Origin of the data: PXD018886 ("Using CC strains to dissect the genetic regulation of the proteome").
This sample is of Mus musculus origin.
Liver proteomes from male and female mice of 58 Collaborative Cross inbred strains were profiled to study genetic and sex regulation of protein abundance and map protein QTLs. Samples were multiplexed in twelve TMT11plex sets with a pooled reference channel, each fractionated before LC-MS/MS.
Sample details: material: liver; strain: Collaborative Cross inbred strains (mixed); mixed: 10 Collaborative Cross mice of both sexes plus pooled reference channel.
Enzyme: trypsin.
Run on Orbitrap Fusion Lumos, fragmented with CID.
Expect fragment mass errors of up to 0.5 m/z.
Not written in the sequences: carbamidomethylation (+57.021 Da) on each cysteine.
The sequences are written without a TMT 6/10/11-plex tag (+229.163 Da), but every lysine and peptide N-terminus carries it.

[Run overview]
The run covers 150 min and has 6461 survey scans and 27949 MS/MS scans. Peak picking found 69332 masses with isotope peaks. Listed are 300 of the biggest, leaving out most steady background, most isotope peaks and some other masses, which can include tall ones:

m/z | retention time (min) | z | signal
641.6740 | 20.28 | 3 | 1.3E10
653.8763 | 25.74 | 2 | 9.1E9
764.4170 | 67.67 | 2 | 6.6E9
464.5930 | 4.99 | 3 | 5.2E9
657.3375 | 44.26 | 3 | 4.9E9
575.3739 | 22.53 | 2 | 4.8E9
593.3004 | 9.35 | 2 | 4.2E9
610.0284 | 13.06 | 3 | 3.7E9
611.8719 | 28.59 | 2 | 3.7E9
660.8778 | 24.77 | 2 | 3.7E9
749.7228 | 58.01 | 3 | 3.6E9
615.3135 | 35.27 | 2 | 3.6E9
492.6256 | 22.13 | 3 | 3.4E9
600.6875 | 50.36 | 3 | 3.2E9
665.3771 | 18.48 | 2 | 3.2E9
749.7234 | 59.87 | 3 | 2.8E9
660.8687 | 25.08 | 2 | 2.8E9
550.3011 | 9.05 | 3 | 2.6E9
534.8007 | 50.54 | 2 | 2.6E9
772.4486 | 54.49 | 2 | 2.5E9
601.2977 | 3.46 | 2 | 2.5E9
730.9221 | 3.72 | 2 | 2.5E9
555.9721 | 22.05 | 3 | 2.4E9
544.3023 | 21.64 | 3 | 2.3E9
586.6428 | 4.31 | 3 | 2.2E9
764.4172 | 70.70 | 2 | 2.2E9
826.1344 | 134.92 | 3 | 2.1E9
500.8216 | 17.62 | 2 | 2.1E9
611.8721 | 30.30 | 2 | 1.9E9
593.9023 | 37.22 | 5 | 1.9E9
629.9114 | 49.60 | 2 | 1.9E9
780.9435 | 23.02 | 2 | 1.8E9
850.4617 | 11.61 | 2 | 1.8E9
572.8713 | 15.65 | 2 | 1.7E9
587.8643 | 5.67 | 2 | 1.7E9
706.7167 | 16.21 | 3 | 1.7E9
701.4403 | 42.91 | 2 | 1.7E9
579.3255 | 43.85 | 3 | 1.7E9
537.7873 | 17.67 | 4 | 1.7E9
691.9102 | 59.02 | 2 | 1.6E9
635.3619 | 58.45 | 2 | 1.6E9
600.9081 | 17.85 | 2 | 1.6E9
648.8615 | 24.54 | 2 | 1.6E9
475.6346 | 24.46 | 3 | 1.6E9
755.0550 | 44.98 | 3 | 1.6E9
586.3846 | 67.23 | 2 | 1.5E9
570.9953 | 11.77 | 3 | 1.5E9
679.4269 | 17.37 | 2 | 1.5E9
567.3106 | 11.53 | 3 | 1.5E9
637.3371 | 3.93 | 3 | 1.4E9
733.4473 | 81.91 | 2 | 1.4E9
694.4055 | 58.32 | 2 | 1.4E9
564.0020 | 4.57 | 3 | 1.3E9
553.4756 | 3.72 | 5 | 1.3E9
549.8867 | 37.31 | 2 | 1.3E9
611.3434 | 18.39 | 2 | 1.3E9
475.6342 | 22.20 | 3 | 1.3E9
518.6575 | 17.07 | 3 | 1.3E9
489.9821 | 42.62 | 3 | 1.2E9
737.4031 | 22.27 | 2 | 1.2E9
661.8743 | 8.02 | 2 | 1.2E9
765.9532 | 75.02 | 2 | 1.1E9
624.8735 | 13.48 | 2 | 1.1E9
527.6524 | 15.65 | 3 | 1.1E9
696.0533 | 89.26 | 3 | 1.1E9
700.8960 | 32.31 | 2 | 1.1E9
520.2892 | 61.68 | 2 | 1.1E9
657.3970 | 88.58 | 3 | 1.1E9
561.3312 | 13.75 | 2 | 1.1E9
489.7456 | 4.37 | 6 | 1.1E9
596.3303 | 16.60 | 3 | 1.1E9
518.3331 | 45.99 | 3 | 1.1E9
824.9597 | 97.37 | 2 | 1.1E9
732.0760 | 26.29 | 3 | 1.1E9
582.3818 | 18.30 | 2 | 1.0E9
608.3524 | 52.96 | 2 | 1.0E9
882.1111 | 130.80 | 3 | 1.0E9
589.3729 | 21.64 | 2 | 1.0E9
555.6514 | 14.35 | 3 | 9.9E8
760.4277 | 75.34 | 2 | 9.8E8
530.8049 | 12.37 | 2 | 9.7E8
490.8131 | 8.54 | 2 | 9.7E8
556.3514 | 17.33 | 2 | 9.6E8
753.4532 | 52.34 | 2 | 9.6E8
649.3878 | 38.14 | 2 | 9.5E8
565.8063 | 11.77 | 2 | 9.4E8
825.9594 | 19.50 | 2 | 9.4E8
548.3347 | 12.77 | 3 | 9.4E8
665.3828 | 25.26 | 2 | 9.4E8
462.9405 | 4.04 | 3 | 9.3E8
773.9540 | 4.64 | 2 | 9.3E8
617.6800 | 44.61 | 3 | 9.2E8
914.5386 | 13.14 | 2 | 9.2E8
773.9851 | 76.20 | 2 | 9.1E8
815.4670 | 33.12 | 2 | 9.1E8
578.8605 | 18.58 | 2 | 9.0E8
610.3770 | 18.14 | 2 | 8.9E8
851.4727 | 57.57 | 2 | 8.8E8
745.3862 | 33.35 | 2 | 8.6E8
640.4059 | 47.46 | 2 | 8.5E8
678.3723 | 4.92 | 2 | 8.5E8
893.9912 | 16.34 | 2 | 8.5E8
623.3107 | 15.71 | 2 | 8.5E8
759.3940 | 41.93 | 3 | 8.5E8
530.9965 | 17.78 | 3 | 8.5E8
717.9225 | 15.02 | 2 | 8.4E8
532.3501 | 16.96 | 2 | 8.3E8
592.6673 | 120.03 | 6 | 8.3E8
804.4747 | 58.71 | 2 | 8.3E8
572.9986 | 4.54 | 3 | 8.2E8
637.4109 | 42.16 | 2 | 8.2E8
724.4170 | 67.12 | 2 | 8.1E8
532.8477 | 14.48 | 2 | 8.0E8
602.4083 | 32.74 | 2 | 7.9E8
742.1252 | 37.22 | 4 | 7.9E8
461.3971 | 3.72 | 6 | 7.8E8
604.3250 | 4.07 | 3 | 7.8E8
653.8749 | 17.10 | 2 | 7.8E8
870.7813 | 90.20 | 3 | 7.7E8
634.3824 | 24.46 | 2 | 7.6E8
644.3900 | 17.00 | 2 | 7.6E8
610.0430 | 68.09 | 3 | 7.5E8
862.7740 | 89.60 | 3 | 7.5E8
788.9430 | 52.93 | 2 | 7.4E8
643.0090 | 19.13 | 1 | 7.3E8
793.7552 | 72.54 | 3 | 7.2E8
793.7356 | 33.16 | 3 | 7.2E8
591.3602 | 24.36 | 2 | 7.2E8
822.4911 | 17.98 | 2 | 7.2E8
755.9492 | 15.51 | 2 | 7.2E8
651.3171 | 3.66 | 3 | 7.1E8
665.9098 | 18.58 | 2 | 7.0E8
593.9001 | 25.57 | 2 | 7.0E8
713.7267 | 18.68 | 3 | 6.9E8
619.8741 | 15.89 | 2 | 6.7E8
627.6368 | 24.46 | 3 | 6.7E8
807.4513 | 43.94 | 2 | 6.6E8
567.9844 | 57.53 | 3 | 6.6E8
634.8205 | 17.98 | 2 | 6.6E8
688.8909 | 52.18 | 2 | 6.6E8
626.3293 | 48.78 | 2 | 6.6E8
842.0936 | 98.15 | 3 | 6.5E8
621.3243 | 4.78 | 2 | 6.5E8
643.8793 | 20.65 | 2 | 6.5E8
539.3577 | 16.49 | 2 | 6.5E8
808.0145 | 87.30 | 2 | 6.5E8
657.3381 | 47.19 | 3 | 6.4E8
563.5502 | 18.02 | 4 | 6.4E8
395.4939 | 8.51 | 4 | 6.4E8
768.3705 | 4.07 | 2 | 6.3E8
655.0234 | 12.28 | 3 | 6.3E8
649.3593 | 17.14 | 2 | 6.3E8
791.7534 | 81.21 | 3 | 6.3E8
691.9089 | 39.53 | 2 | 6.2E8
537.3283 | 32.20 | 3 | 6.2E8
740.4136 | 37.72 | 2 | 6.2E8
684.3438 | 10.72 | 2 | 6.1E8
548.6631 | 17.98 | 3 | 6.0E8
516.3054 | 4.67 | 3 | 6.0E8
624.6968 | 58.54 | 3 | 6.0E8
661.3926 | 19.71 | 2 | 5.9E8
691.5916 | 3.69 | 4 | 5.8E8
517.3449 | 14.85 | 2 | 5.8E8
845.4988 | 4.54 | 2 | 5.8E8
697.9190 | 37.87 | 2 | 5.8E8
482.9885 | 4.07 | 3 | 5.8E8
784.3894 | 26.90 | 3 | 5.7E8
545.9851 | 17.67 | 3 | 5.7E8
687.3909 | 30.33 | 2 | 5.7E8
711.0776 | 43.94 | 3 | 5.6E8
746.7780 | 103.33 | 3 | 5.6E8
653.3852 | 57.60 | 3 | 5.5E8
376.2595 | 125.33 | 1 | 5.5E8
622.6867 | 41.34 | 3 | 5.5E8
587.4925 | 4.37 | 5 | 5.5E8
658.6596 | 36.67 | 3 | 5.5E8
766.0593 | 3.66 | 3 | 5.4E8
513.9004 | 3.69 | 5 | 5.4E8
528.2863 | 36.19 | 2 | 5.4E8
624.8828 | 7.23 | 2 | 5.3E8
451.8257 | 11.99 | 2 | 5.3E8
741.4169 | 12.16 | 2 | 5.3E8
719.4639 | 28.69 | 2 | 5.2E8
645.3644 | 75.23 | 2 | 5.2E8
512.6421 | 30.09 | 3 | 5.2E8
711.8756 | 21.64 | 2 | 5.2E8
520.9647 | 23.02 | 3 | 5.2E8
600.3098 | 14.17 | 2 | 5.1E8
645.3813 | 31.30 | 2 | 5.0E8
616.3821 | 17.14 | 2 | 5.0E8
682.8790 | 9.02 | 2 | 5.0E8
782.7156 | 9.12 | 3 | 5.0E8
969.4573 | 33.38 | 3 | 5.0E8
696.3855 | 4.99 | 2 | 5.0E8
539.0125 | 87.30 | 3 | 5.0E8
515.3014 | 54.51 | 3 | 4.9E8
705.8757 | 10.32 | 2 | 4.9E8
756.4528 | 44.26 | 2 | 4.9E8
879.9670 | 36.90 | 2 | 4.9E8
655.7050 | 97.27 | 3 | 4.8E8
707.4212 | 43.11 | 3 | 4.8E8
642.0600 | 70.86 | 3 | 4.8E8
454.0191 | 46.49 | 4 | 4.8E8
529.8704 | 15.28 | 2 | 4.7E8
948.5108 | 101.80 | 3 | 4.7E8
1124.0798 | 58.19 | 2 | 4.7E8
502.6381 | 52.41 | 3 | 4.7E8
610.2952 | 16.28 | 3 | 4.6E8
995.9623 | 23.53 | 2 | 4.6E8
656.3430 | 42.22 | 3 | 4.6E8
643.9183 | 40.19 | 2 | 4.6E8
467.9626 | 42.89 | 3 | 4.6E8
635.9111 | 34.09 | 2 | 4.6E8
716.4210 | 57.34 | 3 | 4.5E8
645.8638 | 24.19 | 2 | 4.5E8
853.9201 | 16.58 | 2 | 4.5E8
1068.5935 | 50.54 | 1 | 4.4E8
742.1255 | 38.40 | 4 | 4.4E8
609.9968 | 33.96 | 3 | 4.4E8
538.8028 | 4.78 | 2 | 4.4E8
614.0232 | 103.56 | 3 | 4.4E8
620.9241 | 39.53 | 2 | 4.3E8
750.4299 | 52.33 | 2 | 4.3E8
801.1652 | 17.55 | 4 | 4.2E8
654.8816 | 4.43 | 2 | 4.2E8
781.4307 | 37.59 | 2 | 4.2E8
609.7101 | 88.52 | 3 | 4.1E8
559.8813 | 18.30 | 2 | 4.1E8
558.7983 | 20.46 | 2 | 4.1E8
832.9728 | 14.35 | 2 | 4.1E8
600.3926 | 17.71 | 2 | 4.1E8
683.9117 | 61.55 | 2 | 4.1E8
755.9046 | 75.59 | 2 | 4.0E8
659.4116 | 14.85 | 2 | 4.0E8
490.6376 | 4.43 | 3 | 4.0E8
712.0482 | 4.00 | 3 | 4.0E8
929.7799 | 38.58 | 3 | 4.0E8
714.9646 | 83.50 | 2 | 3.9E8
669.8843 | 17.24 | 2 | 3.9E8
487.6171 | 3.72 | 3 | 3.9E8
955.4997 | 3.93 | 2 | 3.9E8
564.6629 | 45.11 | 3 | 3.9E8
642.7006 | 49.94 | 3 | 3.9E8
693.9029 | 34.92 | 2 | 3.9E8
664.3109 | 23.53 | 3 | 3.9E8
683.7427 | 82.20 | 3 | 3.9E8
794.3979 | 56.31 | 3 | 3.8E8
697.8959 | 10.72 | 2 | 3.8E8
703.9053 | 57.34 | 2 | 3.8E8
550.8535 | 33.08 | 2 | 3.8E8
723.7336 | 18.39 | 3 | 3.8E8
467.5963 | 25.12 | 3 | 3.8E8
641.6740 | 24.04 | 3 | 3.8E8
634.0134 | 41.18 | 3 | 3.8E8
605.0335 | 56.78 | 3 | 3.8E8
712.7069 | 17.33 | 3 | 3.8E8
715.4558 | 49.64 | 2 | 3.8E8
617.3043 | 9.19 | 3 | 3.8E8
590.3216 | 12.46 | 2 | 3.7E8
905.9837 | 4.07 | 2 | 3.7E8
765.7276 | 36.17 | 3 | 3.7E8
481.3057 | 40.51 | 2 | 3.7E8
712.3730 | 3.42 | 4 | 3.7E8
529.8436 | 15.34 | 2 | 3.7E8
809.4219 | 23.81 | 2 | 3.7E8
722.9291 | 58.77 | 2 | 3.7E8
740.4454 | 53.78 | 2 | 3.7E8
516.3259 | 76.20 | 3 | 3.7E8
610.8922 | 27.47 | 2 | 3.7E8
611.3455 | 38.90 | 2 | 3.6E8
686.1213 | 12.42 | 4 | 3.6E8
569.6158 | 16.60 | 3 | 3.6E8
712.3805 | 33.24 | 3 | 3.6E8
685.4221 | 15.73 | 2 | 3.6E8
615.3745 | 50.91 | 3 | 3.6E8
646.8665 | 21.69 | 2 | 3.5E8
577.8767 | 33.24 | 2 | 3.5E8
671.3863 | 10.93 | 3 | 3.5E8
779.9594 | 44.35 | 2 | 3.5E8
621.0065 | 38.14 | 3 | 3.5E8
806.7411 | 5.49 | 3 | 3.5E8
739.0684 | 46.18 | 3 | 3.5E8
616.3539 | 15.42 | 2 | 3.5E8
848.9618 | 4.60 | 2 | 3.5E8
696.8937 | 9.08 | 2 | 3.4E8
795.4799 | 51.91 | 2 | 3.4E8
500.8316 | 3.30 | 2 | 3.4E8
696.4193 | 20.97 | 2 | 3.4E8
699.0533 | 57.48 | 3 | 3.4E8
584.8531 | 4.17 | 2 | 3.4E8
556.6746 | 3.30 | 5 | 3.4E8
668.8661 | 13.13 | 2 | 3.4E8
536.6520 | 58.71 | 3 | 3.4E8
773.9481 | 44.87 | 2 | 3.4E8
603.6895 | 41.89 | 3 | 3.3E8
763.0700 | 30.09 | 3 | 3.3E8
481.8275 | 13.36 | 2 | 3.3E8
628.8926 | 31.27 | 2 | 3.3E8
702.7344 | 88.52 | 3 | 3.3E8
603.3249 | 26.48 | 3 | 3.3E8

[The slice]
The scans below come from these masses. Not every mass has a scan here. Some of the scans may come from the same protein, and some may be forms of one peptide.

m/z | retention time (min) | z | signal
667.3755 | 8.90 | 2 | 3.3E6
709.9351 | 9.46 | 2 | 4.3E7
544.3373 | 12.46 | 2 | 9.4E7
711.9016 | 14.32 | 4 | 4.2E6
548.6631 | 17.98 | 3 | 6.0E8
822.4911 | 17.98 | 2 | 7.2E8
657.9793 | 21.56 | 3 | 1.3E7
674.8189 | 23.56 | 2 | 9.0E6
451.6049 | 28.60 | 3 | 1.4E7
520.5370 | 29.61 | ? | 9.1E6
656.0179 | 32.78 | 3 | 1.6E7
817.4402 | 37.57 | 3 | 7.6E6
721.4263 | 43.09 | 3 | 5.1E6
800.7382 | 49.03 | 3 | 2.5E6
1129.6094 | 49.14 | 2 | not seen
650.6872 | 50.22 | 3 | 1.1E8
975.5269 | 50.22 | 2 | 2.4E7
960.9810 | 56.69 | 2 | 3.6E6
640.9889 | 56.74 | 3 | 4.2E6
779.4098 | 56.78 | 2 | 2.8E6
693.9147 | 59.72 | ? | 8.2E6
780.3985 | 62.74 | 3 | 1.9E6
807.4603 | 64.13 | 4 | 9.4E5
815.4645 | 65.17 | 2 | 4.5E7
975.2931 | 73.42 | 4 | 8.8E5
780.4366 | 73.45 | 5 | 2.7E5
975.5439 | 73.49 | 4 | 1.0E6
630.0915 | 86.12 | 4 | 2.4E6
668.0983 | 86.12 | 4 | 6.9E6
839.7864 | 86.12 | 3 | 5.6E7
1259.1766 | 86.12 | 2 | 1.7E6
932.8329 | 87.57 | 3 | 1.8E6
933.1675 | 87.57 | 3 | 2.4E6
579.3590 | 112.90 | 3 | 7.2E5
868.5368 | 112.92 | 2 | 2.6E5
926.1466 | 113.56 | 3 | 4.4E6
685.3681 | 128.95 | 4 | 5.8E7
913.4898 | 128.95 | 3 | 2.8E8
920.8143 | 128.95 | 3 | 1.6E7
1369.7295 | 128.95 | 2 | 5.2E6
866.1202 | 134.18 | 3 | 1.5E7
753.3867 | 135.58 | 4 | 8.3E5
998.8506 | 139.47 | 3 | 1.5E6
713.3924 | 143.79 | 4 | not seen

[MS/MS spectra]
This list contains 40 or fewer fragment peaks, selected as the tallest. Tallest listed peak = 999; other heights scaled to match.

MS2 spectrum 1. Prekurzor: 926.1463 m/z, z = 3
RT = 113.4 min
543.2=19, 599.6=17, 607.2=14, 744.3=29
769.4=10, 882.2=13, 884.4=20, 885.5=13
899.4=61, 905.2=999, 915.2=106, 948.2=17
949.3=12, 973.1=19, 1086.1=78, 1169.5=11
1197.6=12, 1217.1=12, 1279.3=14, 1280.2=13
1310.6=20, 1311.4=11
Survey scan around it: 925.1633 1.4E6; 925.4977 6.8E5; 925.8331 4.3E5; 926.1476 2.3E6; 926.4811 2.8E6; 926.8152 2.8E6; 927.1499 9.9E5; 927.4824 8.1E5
Marked peaks: none
Putative IDs: no confident match

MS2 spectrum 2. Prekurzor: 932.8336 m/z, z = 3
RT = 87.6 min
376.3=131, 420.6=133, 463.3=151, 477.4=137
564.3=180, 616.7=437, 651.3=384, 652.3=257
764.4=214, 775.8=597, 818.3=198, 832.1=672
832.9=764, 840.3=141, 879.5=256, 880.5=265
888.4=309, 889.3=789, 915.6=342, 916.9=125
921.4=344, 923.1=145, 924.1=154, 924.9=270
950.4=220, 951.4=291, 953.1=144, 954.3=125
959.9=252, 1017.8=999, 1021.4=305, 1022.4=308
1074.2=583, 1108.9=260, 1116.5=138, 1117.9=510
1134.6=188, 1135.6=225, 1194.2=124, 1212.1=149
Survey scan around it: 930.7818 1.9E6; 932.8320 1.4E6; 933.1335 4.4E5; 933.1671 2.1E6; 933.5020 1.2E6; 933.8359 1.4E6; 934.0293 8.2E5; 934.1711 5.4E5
Marked peaks:
y1: 376.3
y2: 463.3
y3: 564.3
y4: 651.3
y5: 764.4
y6: 879.5
y7: 950.4
y8: 1021.4
y9: 1134.6
b6: 840.3
b6^2: 420.6
b7^2: 477.4
b8: 1116.5
b9^2: 616.7
b12^2: 775.8
b13^2: 832.1
b14^2: 888.4
b15^2: 924.1
b16^2: 959.9
Putative IDs:
1) VSTEGHLYN(deam)GFNIIAADLSTSK | 85%
2) VSTEGHLYNGFN(deam)IIAADLSTSK | 5%

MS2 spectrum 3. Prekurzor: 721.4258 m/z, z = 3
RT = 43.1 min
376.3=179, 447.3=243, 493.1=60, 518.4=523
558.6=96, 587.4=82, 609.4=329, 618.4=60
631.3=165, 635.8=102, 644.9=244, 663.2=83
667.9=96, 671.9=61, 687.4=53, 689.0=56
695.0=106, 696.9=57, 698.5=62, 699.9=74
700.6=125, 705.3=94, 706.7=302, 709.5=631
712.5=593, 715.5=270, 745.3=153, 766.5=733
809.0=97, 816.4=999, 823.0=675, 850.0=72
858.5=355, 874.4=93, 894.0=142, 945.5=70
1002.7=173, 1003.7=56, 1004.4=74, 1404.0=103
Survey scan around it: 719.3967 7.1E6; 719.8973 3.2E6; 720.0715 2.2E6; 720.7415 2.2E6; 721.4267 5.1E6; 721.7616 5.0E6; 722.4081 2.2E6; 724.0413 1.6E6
Marked peaks:
y1: 376.3
y2: 447.3
y3: 518.4
y4: 631.3
y5: 745.3
y6: 874.4
y7: 945.5
b1: 587.4
b7^2: 609.4
b8^2: 644.9
b9^2: 709.5
b10^2: 766.5
b11^2: 823.0
b12^2: 858.5
b13^2: 894.0
b8-H2O^2: 635.8
b2 or b9-H2O^2: 700.6
parent-H2O^3: 715.5
Putative IDs:
1) KLPMGMTAENLAAK | 99%

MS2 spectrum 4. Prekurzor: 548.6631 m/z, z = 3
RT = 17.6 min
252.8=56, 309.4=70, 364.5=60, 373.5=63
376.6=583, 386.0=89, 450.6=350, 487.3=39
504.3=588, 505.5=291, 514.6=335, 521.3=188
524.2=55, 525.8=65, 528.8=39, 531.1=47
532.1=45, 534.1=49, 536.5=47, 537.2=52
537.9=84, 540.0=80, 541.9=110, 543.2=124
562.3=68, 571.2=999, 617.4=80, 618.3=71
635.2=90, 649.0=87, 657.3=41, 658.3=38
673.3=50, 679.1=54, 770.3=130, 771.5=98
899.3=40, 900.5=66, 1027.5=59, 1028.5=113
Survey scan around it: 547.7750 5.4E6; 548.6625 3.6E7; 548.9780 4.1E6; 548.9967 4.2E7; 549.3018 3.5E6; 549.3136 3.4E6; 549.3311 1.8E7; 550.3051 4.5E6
Marked peaks:
y2: 504.3
y2^2: 252.8
y3: 617.4
y3^2: 309.4
y4^2: 373.5
b4: 657.3
b5: 770.3
b5^2: 386.0
b6: 899.3
b6^2: 450.6
b7: 1027.5
b7^2: 514.6
b8^2: 571.2
b9^2: 635.2
y2-NH3: 487.3
b5-H2O^2 or y1: 376.6
Putative IDs:
1) PQTTLEQLQK | 99%

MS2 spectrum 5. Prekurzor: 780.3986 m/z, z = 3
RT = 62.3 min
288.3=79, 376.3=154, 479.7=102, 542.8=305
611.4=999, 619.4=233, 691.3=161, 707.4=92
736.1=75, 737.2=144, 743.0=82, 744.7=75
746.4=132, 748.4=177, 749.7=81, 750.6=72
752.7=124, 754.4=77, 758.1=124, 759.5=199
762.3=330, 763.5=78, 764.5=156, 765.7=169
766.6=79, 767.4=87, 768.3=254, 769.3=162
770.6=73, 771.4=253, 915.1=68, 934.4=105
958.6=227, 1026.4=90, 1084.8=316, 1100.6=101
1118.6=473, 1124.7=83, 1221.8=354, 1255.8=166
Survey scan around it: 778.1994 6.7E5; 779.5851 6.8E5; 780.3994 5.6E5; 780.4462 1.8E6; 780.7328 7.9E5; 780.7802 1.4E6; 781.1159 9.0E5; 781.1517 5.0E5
Marked peaks:
y2: 288.3
y10: 1124.7
y11: 1221.8
y11^2: 611.4
b4: 746.4
b7: 1118.6
b16^2: 1026.4
b7-H2O: 1100.6
Putative IDs:
1) EMQQWSVPPFPVSGHDIR | 60%

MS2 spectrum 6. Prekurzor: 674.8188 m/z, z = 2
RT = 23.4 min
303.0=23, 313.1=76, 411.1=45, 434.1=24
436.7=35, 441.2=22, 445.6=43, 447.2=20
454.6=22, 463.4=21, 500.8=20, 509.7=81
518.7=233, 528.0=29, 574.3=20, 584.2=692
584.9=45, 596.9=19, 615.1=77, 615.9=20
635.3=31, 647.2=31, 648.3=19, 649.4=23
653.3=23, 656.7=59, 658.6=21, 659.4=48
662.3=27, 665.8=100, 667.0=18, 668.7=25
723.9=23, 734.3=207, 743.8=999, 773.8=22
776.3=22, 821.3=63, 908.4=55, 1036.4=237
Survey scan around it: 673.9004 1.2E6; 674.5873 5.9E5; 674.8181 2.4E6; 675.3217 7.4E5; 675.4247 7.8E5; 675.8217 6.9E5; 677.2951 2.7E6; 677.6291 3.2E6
Marked peaks:
y2: 313.1
y3: 441.2
y4: 528.0
y5: 615.1
b3: 635.3
b4: 734.3
b5: 821.3
b6: 908.4
b7: 1036.4
parent-H2O^2: 665.8
y5 M+1: 615.9
Putative IDs:
1) EEFVSSQMY | 99%

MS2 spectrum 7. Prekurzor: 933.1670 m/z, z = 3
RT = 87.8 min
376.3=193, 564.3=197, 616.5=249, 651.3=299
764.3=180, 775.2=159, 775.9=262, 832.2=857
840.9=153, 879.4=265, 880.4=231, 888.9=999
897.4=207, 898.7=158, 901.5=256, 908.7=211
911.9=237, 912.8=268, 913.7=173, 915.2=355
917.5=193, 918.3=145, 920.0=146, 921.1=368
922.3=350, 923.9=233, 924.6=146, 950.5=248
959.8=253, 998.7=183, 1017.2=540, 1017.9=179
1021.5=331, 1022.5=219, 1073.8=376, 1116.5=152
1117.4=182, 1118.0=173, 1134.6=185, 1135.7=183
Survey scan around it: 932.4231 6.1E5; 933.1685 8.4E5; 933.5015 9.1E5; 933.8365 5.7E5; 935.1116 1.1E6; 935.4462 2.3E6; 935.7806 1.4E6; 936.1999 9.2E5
Marked peaks:
y1: 376.3
y3: 564.3
y4: 651.3
y5: 764.3
y6: 879.4
y7: 950.5
y8: 1021.5
y9: 1134.6
y14^2: 840.9
y15^2: 922.3
b8: 1116.5
b9^2: 616.5
b13^2: 832.2
b14^2: 888.9
b15^2: 923.9
b16^2: 959.8
b17^2: 1017.2
b18^2: 1073.8
b19^2: 1117.4
b15-H2O^2: 915.2
y8 M+1: 1022.5
Putative IDs:
1) VSTEGHLYN(deam)GFNIIAADLSTSK via the M+1 peak | 85%

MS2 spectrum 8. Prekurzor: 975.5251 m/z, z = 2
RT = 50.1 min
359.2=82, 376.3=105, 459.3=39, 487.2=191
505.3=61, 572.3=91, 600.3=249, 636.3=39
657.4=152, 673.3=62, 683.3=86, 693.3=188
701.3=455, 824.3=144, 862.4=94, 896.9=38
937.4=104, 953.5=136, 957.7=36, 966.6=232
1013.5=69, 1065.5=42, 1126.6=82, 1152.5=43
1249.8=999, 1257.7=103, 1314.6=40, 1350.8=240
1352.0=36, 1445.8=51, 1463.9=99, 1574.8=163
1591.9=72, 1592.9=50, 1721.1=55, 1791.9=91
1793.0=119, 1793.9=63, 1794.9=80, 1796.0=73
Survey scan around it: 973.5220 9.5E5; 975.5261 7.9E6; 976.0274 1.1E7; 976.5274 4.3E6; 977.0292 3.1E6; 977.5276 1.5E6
Marked peaks:
y1: 376.3
y2: 505.3
y3: 636.3
y4: 693.3
y5: 824.3
y6: 937.4
y7: 1065.5
y8: 1152.5
y9: 1249.8
y10: 1350.8
y11: 1463.9
y12: 1591.9
b1: 359.2
b2: 487.2
b3: 600.3
b4: 701.3
b7: 1013.5
b8: 1126.6
b9: 1257.7
b10: 1314.6
b12: 1574.8
b4-H2O: 683.3
a2: 459.3
a3: 572.3
a4: 673.3
parent-H2O^2: 966.6
y10 M+1: 1352.0
y12 M+1: 1592.9
Putative IDs:
1) EQLTPSQLMGMEK | 99%

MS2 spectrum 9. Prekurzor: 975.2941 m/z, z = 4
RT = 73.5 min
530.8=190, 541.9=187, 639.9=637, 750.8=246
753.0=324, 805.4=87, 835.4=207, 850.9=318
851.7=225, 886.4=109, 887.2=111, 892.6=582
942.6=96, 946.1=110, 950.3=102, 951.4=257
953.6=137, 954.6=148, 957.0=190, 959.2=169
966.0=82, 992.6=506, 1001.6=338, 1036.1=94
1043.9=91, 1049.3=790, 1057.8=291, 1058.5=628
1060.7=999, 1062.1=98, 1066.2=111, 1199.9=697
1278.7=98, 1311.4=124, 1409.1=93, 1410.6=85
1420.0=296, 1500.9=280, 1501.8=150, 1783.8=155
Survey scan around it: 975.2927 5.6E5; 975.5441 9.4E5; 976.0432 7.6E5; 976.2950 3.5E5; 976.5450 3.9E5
Marked peaks:
y8: 835.4
y10: 1060.7
y10^2: 530.8
y14: 1500.9
y14^2: 750.8
y17: 1783.8
y17^2: 892.6
y27^2: 1409.1
b5: 953.6
b6^2: 541.9
b8: 1278.7
b8^2: 639.9
b10^2: 753.0
b12^2: 850.9
b13^2: 886.4
b14^2: 951.4
b15^2: 1001.6
b16^2: 1058.5
b19^2: 1199.9
b23^2: 1420.0
b16-H2O^2: 1049.3
b23-H2O^2: 1410.6
y14 M+1: 1501.8
Putative IDs:
1) VLGKPEPVPEPVAETLPGEPETLPQGPANAHLR | 90%

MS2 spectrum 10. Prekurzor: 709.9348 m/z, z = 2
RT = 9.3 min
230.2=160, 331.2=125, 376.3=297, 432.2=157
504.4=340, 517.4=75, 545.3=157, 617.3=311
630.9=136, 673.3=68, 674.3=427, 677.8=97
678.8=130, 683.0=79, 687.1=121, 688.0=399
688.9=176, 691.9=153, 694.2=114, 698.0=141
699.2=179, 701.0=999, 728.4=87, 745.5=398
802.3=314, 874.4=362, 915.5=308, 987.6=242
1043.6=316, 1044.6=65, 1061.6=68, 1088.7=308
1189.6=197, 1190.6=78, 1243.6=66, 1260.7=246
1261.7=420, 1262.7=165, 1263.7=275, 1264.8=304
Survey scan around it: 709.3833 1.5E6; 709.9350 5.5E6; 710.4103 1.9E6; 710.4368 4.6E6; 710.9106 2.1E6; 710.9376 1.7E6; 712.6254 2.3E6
Relative to scan 4, the neutral mass is about 225.11 Da lighter. Shared peaks include that scan's y2 and y3. Moved by the same mass: that scan's b4 to 432.2 (b2 here), b5 to 545.3 (b3 here), b6 to 674.3 (b4 here), b7 to 802.3 (b5 here).
Marked peaks:
y1: 376.3
y2: 504.4
y3: 617.3
y4: 745.5
y5: 874.4
y6: 987.6
y7: 1088.7
b1: 331.2
b2: 432.2
b3: 545.3
b4: 674.3
b5: 802.3
b6: 915.5
b7: 1043.6
y4-NH3: 728.4
a3: 517.4
parent-H2O^2: 701.0
b7 M+1: 1044.6
Putative IDs:
1) TTLEQLQK | 99%

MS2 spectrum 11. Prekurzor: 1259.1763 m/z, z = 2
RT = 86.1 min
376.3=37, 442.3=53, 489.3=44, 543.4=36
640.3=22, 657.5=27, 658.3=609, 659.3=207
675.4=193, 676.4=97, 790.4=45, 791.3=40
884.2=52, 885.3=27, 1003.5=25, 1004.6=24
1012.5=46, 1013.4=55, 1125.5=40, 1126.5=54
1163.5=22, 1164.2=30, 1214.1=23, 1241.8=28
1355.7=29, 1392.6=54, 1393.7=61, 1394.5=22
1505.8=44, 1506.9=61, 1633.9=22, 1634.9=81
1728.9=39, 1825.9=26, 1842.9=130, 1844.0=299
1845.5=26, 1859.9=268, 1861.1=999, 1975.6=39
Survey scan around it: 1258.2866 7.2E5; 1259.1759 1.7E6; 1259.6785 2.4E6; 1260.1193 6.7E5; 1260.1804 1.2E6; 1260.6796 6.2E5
Marked peaks:
y1: 376.3
y2: 489.3
y3: 675.4
y4: 790.4
y6: 1003.5
y7: 1163.5
y9: 1392.6
y10: 1505.8
y11: 1633.9
y13: 1859.9
b2: 442.3
b3: 543.4
b4: 658.3
b7: 1012.5
b8: 1125.5
b14: 1842.9
y3-H2O: 657.5
b4-H2O: 640.3
b14-NH3: 1825.9
b4 M+1: 659.3
y3 M+1: 676.4
Putative IDs:
1) VITDPEQLQTCNVDWLK | 99%

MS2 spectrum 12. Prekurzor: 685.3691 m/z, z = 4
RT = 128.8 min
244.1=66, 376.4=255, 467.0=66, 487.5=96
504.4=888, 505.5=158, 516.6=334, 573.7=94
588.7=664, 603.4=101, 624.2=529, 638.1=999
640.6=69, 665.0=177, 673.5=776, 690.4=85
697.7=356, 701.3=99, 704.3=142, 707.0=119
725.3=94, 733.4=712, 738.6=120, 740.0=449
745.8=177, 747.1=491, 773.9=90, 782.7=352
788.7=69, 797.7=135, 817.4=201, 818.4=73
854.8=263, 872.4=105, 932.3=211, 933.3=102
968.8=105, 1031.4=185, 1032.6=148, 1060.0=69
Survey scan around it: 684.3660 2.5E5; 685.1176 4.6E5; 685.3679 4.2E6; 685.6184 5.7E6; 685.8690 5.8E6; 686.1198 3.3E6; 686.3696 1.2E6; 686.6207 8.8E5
Marked peaks:
y1: 376.4
y2: 504.4
y3: 603.4
y4: 690.4
y8^2: 588.7
y9^2: 624.2
y10^2: 697.7
y11^2: 733.4
y12^2: 797.7
y13^2: 854.8
b4: 704.3
b5: 817.4
b6: 932.3
b7: 1031.4
b10^2: 673.5
b11^2: 747.1
b12^2: 782.7
b15^2: 968.8
y2 M+1: 505.5
b5 M+1: 818.4
b6 M+1: 933.3
b7 M+1: 1032.6
Putative IDs:
1) DMDLIDVNEAFAPQFLSVQK | 99%

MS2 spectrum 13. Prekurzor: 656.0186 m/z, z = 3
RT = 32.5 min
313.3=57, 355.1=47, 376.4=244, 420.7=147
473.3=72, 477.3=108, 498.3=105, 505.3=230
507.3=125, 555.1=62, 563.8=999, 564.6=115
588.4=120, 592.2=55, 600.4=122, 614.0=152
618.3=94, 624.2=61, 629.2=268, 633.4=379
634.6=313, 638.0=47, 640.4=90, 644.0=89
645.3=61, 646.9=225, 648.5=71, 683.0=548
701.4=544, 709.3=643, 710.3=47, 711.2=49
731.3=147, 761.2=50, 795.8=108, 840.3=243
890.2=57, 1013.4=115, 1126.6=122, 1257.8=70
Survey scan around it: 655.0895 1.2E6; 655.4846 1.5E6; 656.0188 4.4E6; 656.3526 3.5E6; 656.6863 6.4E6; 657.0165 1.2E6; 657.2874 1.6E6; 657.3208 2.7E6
Relative to scan 8, this peptide measures about 16.00 Da heavier. The peaks in common include scan 8's b3, b4, b7, b8, b9, y1 and y2. Moved by the same mass: that scan's y4 to 709.3, y5 to 840.3.
Marked peaks:
y1: 376.4
y2: 505.3
y4: 709.3
y4^2: 355.1
y5: 840.3
y5^2: 420.7
y6^2: 477.3
y9^2: 633.4
b3: 600.4
b4: 701.4
b7: 1013.4
b7^2: 507.3
b8: 1126.6
b8^2: 563.8
b9: 1257.8
b9^2: 629.2
b7-H2O^2: 498.3
b11^2 or y11-H2O^2: 731.3
y4 M+1: 710.3
Putative IDs:
1) EQLTPSQLMGM(ox)EK | 99%

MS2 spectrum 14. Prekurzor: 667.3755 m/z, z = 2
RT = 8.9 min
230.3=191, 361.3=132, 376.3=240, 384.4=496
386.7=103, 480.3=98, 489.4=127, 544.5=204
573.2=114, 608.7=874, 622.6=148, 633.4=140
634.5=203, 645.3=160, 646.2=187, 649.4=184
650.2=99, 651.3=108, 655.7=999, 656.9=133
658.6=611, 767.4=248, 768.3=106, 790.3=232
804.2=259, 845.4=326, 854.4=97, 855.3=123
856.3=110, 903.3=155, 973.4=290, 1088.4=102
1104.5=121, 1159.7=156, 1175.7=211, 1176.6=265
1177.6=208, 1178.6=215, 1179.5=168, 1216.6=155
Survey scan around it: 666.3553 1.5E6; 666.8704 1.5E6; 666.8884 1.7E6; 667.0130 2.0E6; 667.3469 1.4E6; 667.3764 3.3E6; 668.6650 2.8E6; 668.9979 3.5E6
Marked peaks:
y8: 845.4
y9: 973.4
b1: 361.3
b2: 489.4
b5: 790.3
b6: 903.3
b8: 1088.4
b9: 1159.7
a4: 649.4
parent-H2O^2: 658.6
Putative IDs:
1) MQSTLINAAR | 98%

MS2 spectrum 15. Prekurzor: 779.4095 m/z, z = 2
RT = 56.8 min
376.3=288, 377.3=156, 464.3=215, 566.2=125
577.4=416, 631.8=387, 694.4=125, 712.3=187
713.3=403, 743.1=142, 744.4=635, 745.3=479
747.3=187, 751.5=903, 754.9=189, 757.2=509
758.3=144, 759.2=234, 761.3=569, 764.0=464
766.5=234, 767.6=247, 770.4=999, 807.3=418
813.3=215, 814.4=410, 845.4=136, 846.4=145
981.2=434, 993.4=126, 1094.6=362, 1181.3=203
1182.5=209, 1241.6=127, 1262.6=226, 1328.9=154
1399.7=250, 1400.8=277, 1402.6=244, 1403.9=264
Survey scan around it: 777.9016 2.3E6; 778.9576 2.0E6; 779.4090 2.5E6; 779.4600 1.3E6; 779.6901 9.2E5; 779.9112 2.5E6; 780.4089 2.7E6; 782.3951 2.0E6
Marked peaks:
y6: 694.4
y7: 807.3
y10: 1094.6
b1: 377.3
b5: 751.5
b9: 1241.6
b6-H2O: 846.4
y4 or b2: 464.3
parent-H2O^2: 770.4
Putative IDs:
1) FSATDLTEFAAR | 99%

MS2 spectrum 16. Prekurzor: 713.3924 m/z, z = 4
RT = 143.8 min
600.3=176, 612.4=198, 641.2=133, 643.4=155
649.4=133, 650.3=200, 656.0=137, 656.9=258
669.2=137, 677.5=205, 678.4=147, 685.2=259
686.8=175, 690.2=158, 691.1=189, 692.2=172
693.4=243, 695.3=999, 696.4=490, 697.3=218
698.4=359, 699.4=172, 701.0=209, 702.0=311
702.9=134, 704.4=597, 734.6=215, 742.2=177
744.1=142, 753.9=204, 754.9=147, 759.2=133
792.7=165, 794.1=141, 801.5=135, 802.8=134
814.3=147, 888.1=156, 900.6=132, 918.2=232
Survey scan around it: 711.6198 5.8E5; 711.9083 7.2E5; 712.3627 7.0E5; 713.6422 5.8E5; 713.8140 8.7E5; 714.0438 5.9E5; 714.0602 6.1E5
Marked peaks:
y17^2: 918.2
y5 or b4: 650.3
Putative IDs:
1) VGYTPGVLTDATAELAVSLLLTTCR | 60%

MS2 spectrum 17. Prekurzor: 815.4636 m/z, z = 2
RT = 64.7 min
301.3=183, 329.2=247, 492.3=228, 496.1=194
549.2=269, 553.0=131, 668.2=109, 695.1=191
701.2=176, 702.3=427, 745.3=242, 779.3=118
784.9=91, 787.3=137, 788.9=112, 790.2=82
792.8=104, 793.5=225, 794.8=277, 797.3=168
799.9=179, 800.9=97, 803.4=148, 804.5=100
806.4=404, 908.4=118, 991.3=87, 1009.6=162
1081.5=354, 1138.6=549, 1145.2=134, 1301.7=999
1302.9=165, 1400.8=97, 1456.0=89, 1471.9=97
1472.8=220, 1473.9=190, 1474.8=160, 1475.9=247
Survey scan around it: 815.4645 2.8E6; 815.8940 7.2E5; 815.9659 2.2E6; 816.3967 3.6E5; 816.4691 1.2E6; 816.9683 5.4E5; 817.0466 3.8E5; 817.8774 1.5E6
Marked peaks:
y9: 1081.5
y10: 1138.6
y11: 1301.7
b1: 329.2
b2: 492.3
b3: 549.2
b5: 745.3
b6: 908.4
b7: 1009.6
a1: 301.3
parent-H2O^2: 806.4
y11 M+1: 1302.9
Putative IDs:
1) VYGPVYTLYLGR | 99%

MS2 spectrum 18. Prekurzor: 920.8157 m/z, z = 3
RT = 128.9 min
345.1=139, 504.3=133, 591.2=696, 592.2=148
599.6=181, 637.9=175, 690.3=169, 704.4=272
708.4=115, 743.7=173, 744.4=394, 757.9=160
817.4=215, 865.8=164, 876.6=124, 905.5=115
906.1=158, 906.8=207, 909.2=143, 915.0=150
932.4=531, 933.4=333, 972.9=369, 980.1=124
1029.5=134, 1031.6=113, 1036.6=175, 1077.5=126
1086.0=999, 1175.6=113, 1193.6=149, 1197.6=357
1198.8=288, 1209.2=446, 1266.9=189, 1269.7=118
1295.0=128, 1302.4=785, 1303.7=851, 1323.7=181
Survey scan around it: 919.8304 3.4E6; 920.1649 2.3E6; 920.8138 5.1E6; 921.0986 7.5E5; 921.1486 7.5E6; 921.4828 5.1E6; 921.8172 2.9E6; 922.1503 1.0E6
Marked peaks: none
Putative IDs: no reliable match

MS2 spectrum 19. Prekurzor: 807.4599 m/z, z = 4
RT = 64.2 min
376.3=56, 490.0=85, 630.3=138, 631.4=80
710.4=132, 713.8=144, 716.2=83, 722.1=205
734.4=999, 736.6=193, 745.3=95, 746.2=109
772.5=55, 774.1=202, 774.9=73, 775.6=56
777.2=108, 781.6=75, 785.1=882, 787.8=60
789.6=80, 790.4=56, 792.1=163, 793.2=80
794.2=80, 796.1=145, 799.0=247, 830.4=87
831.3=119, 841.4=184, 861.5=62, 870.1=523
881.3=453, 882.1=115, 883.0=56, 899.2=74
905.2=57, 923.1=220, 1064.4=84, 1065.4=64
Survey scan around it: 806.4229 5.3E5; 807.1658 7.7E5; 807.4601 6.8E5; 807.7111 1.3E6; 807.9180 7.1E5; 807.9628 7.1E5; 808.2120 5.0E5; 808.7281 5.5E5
Marked peaks:
y1: 376.3
y9^2: 734.4
y13^2: 905.2
y16^3: 722.1
b4: 630.3
b8: 1064.4
b13^2: 774.1
b14^2: 830.4
b15^2: 881.3
b12-H2O^2: 736.6
b8 M+1: 1065.4
Putative IDs:
1) EGLTPYSSPQEAGITPVTKPELPK | 90%

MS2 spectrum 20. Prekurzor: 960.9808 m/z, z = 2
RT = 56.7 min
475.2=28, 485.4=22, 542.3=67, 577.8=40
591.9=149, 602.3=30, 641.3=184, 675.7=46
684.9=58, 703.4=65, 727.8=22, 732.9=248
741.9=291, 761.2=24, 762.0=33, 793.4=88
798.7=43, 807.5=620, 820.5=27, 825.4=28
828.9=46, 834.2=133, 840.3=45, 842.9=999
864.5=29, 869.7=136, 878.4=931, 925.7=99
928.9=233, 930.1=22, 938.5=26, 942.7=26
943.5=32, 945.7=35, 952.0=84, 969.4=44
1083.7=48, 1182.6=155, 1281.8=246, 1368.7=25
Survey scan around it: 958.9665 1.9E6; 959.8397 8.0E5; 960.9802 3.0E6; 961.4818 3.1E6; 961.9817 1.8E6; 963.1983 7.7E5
Marked peaks:
b4: 602.3
b5: 703.4
b6: 840.3
b7: 969.4
b8: 1083.7
b9: 1182.6
b9^2: 591.9
b10: 1281.8
b10^2: 641.3
b11: 1368.7
b12^2: 741.9
b13^2: 807.5
b14^2: 842.9
b15^2: 878.4
y8-H2O: 820.5
b14-H2O^2: 834.2
b15-H2O^2: 869.7
parent-H2O^2: 952.0
Putative IDs:
1) GAMLTHENVVSNMAAF | 99%

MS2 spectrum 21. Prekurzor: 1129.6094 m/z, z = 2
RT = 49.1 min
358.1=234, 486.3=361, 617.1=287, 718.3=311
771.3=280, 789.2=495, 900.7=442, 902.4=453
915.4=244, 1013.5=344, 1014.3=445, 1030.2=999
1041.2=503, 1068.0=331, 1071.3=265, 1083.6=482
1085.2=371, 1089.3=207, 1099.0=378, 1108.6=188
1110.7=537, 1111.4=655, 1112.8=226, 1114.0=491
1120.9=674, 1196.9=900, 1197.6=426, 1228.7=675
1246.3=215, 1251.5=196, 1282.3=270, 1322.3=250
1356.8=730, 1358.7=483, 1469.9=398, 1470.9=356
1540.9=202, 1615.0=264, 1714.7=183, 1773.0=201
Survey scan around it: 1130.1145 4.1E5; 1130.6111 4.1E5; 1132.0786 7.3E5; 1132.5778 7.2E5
Marked peaks:
y7: 900.7
y8: 1013.5
y10: 1228.7
y11: 1356.8
y12: 1469.9
y13: 1540.9
y15: 1773.0
b1: 358.1
b2: 486.3
b3: 617.1
b4: 718.3
b5: 789.2
b6: 902.4
b7: 1030.2
b10: 1358.7
b12: 1615.0
b5-H2O: 771.3
parent-H2O^2: 1120.9
y12 M+1: 1470.9
Putative IDs:
1) QQMTALQSQLQQVQLER | 99%

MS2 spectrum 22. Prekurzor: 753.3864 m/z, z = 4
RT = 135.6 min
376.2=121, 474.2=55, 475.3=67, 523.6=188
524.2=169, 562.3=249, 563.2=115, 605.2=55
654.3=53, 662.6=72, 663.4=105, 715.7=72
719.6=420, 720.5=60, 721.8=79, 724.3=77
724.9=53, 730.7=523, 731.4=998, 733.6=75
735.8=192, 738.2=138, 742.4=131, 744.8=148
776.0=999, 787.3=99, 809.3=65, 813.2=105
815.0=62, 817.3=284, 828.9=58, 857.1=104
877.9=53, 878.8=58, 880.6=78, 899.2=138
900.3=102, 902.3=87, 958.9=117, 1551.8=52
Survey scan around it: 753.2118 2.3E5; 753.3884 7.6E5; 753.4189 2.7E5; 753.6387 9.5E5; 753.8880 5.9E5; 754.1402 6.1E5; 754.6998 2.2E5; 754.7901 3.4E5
Marked peaks:
y1: 376.2
y2: 562.3
y11^2: 730.7
y12^2: 787.3
b6^2: 474.2
b11^2: 776.0
y11-H2O^2: 721.8
b4 or b10^2: 719.6
y2 M+1: 563.2
Putative IDs:
1) DVQM(ox)LDVYDLIPFDNPDGGVWK | 60%

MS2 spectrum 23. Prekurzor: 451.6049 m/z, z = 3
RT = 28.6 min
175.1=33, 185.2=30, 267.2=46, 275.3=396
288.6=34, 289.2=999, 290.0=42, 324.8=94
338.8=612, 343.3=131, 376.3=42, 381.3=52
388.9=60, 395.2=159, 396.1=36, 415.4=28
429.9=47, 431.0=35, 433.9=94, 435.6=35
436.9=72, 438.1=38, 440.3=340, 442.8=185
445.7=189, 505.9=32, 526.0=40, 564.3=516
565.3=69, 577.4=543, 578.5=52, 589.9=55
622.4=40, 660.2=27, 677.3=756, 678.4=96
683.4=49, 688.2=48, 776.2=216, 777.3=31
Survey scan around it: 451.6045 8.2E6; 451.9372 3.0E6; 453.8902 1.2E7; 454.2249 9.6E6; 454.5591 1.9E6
Marked peaks:
y1: 175.1
y4: 564.3
y5: 677.3
y6^2: 388.9
y8^2: 505.9
b1: 343.3
b2: 440.3
b3: 577.4
b3^2: 289.2
b4^2: 338.8
b5^2: 395.2
b7^2: 526.0
b8^2: 589.9
parent-H2O^3: 445.7
y4 M+1: 565.3
b3 M+1: 578.5
y5 M+1: 678.4
Putative IDs:
1) LPHVLNFQR | 99%

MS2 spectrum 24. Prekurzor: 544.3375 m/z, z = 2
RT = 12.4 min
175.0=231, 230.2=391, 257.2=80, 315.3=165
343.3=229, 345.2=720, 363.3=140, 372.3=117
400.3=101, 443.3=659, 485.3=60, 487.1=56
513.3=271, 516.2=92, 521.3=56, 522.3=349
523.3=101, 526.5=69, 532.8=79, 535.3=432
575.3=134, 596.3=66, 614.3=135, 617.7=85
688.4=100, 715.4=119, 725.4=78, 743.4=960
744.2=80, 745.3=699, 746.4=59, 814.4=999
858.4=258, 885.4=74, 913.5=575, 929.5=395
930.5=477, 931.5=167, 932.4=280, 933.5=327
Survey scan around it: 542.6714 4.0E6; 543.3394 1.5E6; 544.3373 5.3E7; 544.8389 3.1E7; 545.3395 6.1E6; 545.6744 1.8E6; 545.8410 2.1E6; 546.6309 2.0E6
Marked peaks:
y1: 175.0
y3: 345.2
y5: 575.3
y6: 688.4
y7: 745.3
b1: 343.3
b2: 400.3
b3: 513.3
b4: 614.3
b5: 743.4
b6: 814.4
b7: 913.5
b4-H2O: 596.3
b5-H2O: 725.4
a1: 315.3
a2: 372.3
a3: 485.3
a5: 715.4
a7: 885.4
parent-H2O^2: 535.3
y7 M+1: 746.4
Putative IDs:
1) LGLTEAVR | 99%

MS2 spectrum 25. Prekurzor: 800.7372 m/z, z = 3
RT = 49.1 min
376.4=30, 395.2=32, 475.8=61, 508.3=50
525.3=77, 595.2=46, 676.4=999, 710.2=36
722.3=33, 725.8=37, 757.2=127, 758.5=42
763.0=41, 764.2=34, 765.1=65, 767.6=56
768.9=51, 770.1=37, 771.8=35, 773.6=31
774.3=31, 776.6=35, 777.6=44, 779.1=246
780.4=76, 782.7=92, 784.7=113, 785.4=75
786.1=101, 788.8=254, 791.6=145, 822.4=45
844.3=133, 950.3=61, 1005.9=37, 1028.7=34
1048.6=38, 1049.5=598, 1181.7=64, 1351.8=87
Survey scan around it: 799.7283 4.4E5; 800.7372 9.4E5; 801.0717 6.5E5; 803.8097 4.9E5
Marked peaks:
y7: 757.2
y8: 844.3
y13: 1351.8
y13^2: 676.4
y14^2: 725.8
b6: 950.3
b7: 1049.5
b11^2: 722.3
b12^2: 779.1
b13^2: 822.4
b17^2: 1005.9
Putative IDs:
1) YGCPWGVPPEAISPGNVQSR | 90%

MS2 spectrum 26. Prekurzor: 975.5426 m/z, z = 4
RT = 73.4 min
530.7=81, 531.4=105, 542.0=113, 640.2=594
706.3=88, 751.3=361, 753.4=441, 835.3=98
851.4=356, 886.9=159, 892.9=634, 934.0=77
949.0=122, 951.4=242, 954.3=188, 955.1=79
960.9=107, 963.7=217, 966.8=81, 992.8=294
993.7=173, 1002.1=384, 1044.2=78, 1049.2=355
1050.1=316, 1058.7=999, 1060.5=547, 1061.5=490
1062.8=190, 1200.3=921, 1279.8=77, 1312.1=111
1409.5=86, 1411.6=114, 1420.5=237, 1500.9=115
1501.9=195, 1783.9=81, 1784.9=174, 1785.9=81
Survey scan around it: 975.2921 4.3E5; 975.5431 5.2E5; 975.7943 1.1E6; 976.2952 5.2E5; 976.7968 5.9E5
Marked peaks: none
Putative IDs: unknown

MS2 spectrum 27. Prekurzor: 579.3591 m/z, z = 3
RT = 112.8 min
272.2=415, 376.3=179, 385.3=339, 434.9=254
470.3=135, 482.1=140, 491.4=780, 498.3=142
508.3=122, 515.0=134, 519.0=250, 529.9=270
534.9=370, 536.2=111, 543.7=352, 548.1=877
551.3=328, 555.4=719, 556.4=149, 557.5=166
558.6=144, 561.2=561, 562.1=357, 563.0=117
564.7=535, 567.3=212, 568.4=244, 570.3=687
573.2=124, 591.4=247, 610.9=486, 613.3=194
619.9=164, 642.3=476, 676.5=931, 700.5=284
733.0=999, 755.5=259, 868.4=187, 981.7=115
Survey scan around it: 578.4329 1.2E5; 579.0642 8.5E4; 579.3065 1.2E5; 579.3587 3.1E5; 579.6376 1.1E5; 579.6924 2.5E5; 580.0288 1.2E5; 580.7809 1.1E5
Marked peaks:
y2: 272.2
y3: 385.3
y4: 498.3
y5: 555.4
y6: 642.3
y7: 755.5
y9^2: 470.3
y10^2: 519.0
b4: 613.3
b5: 700.5
b8: 981.7
b8^2: 491.4
b9^2: 548.1
b10^2: 591.4
b11^2: 619.9
b12^2: 676.5
b13^2: 733.0
b11-H2O^2: 610.9
y8^2 or b7^2: 434.9
b7 or y8: 868.4
y5 M+1: 556.4
Putative IDs:
1) QAALSPALLSGLLPR | 99%

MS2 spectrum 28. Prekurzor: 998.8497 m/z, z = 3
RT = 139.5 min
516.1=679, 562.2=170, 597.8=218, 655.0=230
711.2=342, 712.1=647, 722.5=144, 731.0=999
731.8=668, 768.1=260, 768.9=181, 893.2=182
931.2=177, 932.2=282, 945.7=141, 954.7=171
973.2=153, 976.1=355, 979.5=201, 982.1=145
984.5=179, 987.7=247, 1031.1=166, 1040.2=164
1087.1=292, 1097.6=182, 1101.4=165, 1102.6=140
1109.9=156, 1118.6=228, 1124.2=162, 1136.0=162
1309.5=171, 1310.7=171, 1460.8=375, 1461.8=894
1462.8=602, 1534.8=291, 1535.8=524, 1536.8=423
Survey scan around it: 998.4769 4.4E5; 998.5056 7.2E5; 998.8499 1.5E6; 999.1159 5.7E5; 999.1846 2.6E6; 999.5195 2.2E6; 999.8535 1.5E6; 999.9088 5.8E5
Marked peaks:
y2: 562.2
y7: 987.7
y11: 1460.8
y11^2: 731.0
b7^2: 516.1
b9^2: 655.0
b11: 1534.8
b11^2: 768.1
Putative IDs:
1) DVQMLDVYDLIPFDNPDGGVWK | 60%

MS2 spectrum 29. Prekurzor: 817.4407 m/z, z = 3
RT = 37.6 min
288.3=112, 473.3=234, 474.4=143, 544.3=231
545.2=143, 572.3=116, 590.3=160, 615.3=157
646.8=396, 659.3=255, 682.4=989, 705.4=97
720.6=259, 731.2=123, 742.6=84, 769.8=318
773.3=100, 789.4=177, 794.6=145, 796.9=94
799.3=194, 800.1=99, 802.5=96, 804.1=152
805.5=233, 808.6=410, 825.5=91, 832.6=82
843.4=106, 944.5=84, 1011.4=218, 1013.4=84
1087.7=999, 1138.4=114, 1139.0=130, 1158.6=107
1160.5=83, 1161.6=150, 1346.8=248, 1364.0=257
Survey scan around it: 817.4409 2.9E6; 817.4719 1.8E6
Marked peaks:
y2: 288.3
y7: 832.6
y10: 1087.7
y11: 1158.6
y14^2: 720.6
b2: 473.3
b3: 572.3
b4: 659.3
b6: 843.4
b8: 1011.4
b11^2: 646.8
b12^2: 682.4
b21^2: 1139.0
b6-H2O: 825.5
b10-H2O: 1161.6
b18-H2O^2: 944.5
a3 or y10^2: 544.3
y6 or b13^2: 731.2
Putative IDs:
1) QDVSPSPAPALAPASTSVEQLR | 99%

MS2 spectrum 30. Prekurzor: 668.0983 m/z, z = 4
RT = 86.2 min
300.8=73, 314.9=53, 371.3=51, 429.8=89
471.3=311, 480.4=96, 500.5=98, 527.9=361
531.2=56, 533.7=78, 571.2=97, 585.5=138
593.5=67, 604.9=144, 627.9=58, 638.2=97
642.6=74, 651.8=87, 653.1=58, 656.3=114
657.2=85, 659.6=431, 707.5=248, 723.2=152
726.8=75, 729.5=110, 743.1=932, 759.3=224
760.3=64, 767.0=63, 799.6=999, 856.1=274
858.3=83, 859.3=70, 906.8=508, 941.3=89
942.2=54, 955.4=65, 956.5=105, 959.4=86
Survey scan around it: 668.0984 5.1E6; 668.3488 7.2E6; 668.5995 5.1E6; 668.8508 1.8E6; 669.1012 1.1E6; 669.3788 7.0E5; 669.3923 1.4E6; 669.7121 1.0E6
Marked peaks:
y3: 371.3
y8^2: 527.9
y9^2: 585.5
y10^2: 642.6
y11^2: 707.5
y12^2: 743.1
y14^2: 856.1
y14^3: 571.2
y15^2: 906.8
y15^3: 604.9
y16^2: 956.5
b2: 531.2
b4: 759.3
b5: 858.3
b5^2: 429.8
b6: 959.4
b6^2: 480.4
b16^3: 729.5
b6-H2O: 941.3
y13^2 or b18^3: 799.6
b4 M+1: 760.3
b6-H2O M+1: 942.2
Putative IDs:
1) DWPMVTLIAEDDRHYNIPVR | 99%

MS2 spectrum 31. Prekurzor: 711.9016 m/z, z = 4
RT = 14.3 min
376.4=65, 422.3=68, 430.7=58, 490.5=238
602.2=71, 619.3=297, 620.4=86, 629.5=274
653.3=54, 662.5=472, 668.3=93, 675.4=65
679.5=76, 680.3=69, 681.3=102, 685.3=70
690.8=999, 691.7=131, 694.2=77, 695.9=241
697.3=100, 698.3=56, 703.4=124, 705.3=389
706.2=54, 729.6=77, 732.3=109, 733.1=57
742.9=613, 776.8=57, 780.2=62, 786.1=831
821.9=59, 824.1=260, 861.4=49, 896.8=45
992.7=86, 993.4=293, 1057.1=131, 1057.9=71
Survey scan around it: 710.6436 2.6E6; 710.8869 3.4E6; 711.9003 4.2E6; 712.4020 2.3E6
Marked peaks: none
Putative IDs: unknown

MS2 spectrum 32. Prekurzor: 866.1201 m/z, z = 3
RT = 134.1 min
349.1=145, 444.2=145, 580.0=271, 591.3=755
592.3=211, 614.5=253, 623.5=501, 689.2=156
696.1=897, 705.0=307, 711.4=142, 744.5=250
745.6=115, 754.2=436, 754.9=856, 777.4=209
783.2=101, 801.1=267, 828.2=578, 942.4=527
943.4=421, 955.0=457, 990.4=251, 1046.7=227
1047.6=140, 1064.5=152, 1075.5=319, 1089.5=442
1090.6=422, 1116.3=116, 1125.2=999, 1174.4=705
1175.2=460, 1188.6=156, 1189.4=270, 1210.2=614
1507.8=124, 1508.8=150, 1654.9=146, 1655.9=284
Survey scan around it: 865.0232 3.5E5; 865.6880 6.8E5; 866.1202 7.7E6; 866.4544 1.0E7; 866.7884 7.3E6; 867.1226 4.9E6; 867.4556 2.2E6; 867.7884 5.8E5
Marked peaks:
y3: 349.1
y7: 689.2
y10: 942.4
y11: 1089.5
y12: 1188.6
b2: 444.2
b3: 591.3
b9^2: 580.0
b10^2: 623.5
b11^2: 705.0
b12: 1507.8
b12^2: 754.9
b13: 1654.9
b13^2: 828.2
b16^2: 955.0
b17^2: 990.4
b18^2: 1046.7
b19^2: 1075.5
b21^2: 1174.4
b3 M+1: 592.3
Putative IDs:
1) TLFPGQGNNSYVFPGVALGVVAC | 90%

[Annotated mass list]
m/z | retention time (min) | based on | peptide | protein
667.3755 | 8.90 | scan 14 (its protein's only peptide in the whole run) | MQSTLINAAR | Msh2 (rests on one peptide)
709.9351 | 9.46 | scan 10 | TTLEQLQK | Acaa2
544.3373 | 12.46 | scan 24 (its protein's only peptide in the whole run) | LGLTEAVR | Slc35a3 (rests on one peptide)
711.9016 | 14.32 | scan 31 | unlabelled | -
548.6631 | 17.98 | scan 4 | PQTTLEQLQK | Acaa2
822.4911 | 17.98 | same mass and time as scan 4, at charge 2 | PQTTLEQLQK | Acaa2
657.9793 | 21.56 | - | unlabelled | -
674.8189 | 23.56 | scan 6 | EEFVSSQMY | Me1
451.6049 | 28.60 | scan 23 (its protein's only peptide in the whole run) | LPHVLNFQR | Cgnl1 (rests on one peptide)
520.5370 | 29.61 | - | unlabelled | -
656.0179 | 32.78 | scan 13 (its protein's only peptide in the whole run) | EQLTPSQLMGM(ox)EK | Tfam (rests on one peptide)
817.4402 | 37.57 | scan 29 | QDVSPSPAPALAPASTSVEQLR | Dennd1a
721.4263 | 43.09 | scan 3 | KLPMGMTAENLAAK | Acaa2
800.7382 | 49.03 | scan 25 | YGCPWGVPPEAISPGNVQSR | Man2a1
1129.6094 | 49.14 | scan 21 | QQMTALQSQLQQVQLER | Golga3
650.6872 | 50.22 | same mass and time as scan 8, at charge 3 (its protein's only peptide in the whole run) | EQLTPSQLMGMEK | Tfam (rests on one peptide)
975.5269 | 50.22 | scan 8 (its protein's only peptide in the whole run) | EQLTPSQLMGMEK | Tfam (rests on one peptide)
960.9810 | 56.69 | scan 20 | GAMLTHENVVSNMAAF | Acsl5
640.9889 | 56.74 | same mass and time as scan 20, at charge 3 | GAMLTHENVVSNMAAF | Acsl5
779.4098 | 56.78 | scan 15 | FSATDLTEFAAR | Acaa2
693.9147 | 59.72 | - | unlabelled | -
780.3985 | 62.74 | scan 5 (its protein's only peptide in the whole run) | EMQQWSVPPFPVSGHDIR (uncertain) | Trnt1, if the peptide is right (rests on one peptide)
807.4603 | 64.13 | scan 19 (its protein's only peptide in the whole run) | EGLTPYSSPQEAGITPVTKPELPK | Sh3d19 (rests on one peptide)
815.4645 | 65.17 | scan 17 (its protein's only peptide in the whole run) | VYGPVYTLYLGR | Cyp2c50 (or a close relative) (rests on one peptide)
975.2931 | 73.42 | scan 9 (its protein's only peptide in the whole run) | VLGKPEPVPEPVAETLPGEPETLPQGPANAHLR | Aatf (rests on one peptide)
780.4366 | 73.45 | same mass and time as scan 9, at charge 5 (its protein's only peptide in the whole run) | VLGKPEPVPEPVAETLPGEPETLPQGPANAHLR | Aatf (rests on one peptide)
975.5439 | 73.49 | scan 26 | unlabelled | -
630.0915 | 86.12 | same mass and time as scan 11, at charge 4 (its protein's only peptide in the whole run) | VITDPEQLQTCNVDWLK | D2hgdh (rests on one peptide)
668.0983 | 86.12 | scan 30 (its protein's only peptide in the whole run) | DWPMVTLIAEDDRHYNIPVR | Otulin (rests on one peptide)
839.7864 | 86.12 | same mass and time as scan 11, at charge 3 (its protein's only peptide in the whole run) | VITDPEQLQTCNVDWLK | D2hgdh (rests on one peptide)
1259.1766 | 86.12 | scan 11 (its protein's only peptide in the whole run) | VITDPEQLQTCNVDWLK | D2hgdh (rests on one peptide)
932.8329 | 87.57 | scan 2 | VSTEGHLYN(deam)GFNIIAADLSTSK (site uncertain) | Tango2
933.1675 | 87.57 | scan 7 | VSTEGHLYN(deam)GFNIIAADLSTSK via the M+1 peak | Tango2
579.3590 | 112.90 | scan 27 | QAALSPALLSGLLPR | Dennd1a
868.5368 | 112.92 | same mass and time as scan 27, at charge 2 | QAALSPALLSGLLPR | Dennd1a
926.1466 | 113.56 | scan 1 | unlabelled | -
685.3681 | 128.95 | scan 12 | DMDLIDVNEAFAPQFLSVQK | Acaa2
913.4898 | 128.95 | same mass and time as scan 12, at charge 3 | DMDLIDVNEAFAPQFLSVQK | Acaa2
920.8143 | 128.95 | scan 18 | unlabelled | -
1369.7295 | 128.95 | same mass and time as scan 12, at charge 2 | DMDLIDVNEAFAPQFLSVQK | Acaa2
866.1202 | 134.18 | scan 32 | TLFPGQGNNSYVFPGVALGVVAC | Me1
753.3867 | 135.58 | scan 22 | DVQM(ox)LDVYDLIPFDNPDGGVWK (uncertain) | Man2a1, if the peptide is right
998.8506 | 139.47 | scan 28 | DVQMLDVYDLIPFDNPDGGVWK (uncertain) | Man2a1, if the peptide is right
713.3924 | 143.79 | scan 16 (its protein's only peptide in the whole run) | VGYTPGVLTDATAELAVSLLLTTCR (uncertain) | Grhpr, if the peptide is right (rests on one peptide)

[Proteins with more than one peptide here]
- Scans 3, 4, 10, 12 and 15: 5 peptides of 3-ketoacyl-CoA thiolase, mitochondrial (Acaa2, Q8BWT1). These scans cover residues 27-38, 158-171, 225-234 and 313-332 of its 397 residues.
- Scans 6 and 32: 2 peptides of NADP-dependent malic enzyme (Me1, P06801). These scans cover residues 446-468 and 537-545 of its 572 residues.
- Scans 27 and 29: 2 peptides of DENN domain-containing protein 1A (Dennd1a, Q8K382). These scans cover residues 746-760 and 988-1009 of its 1016 residues.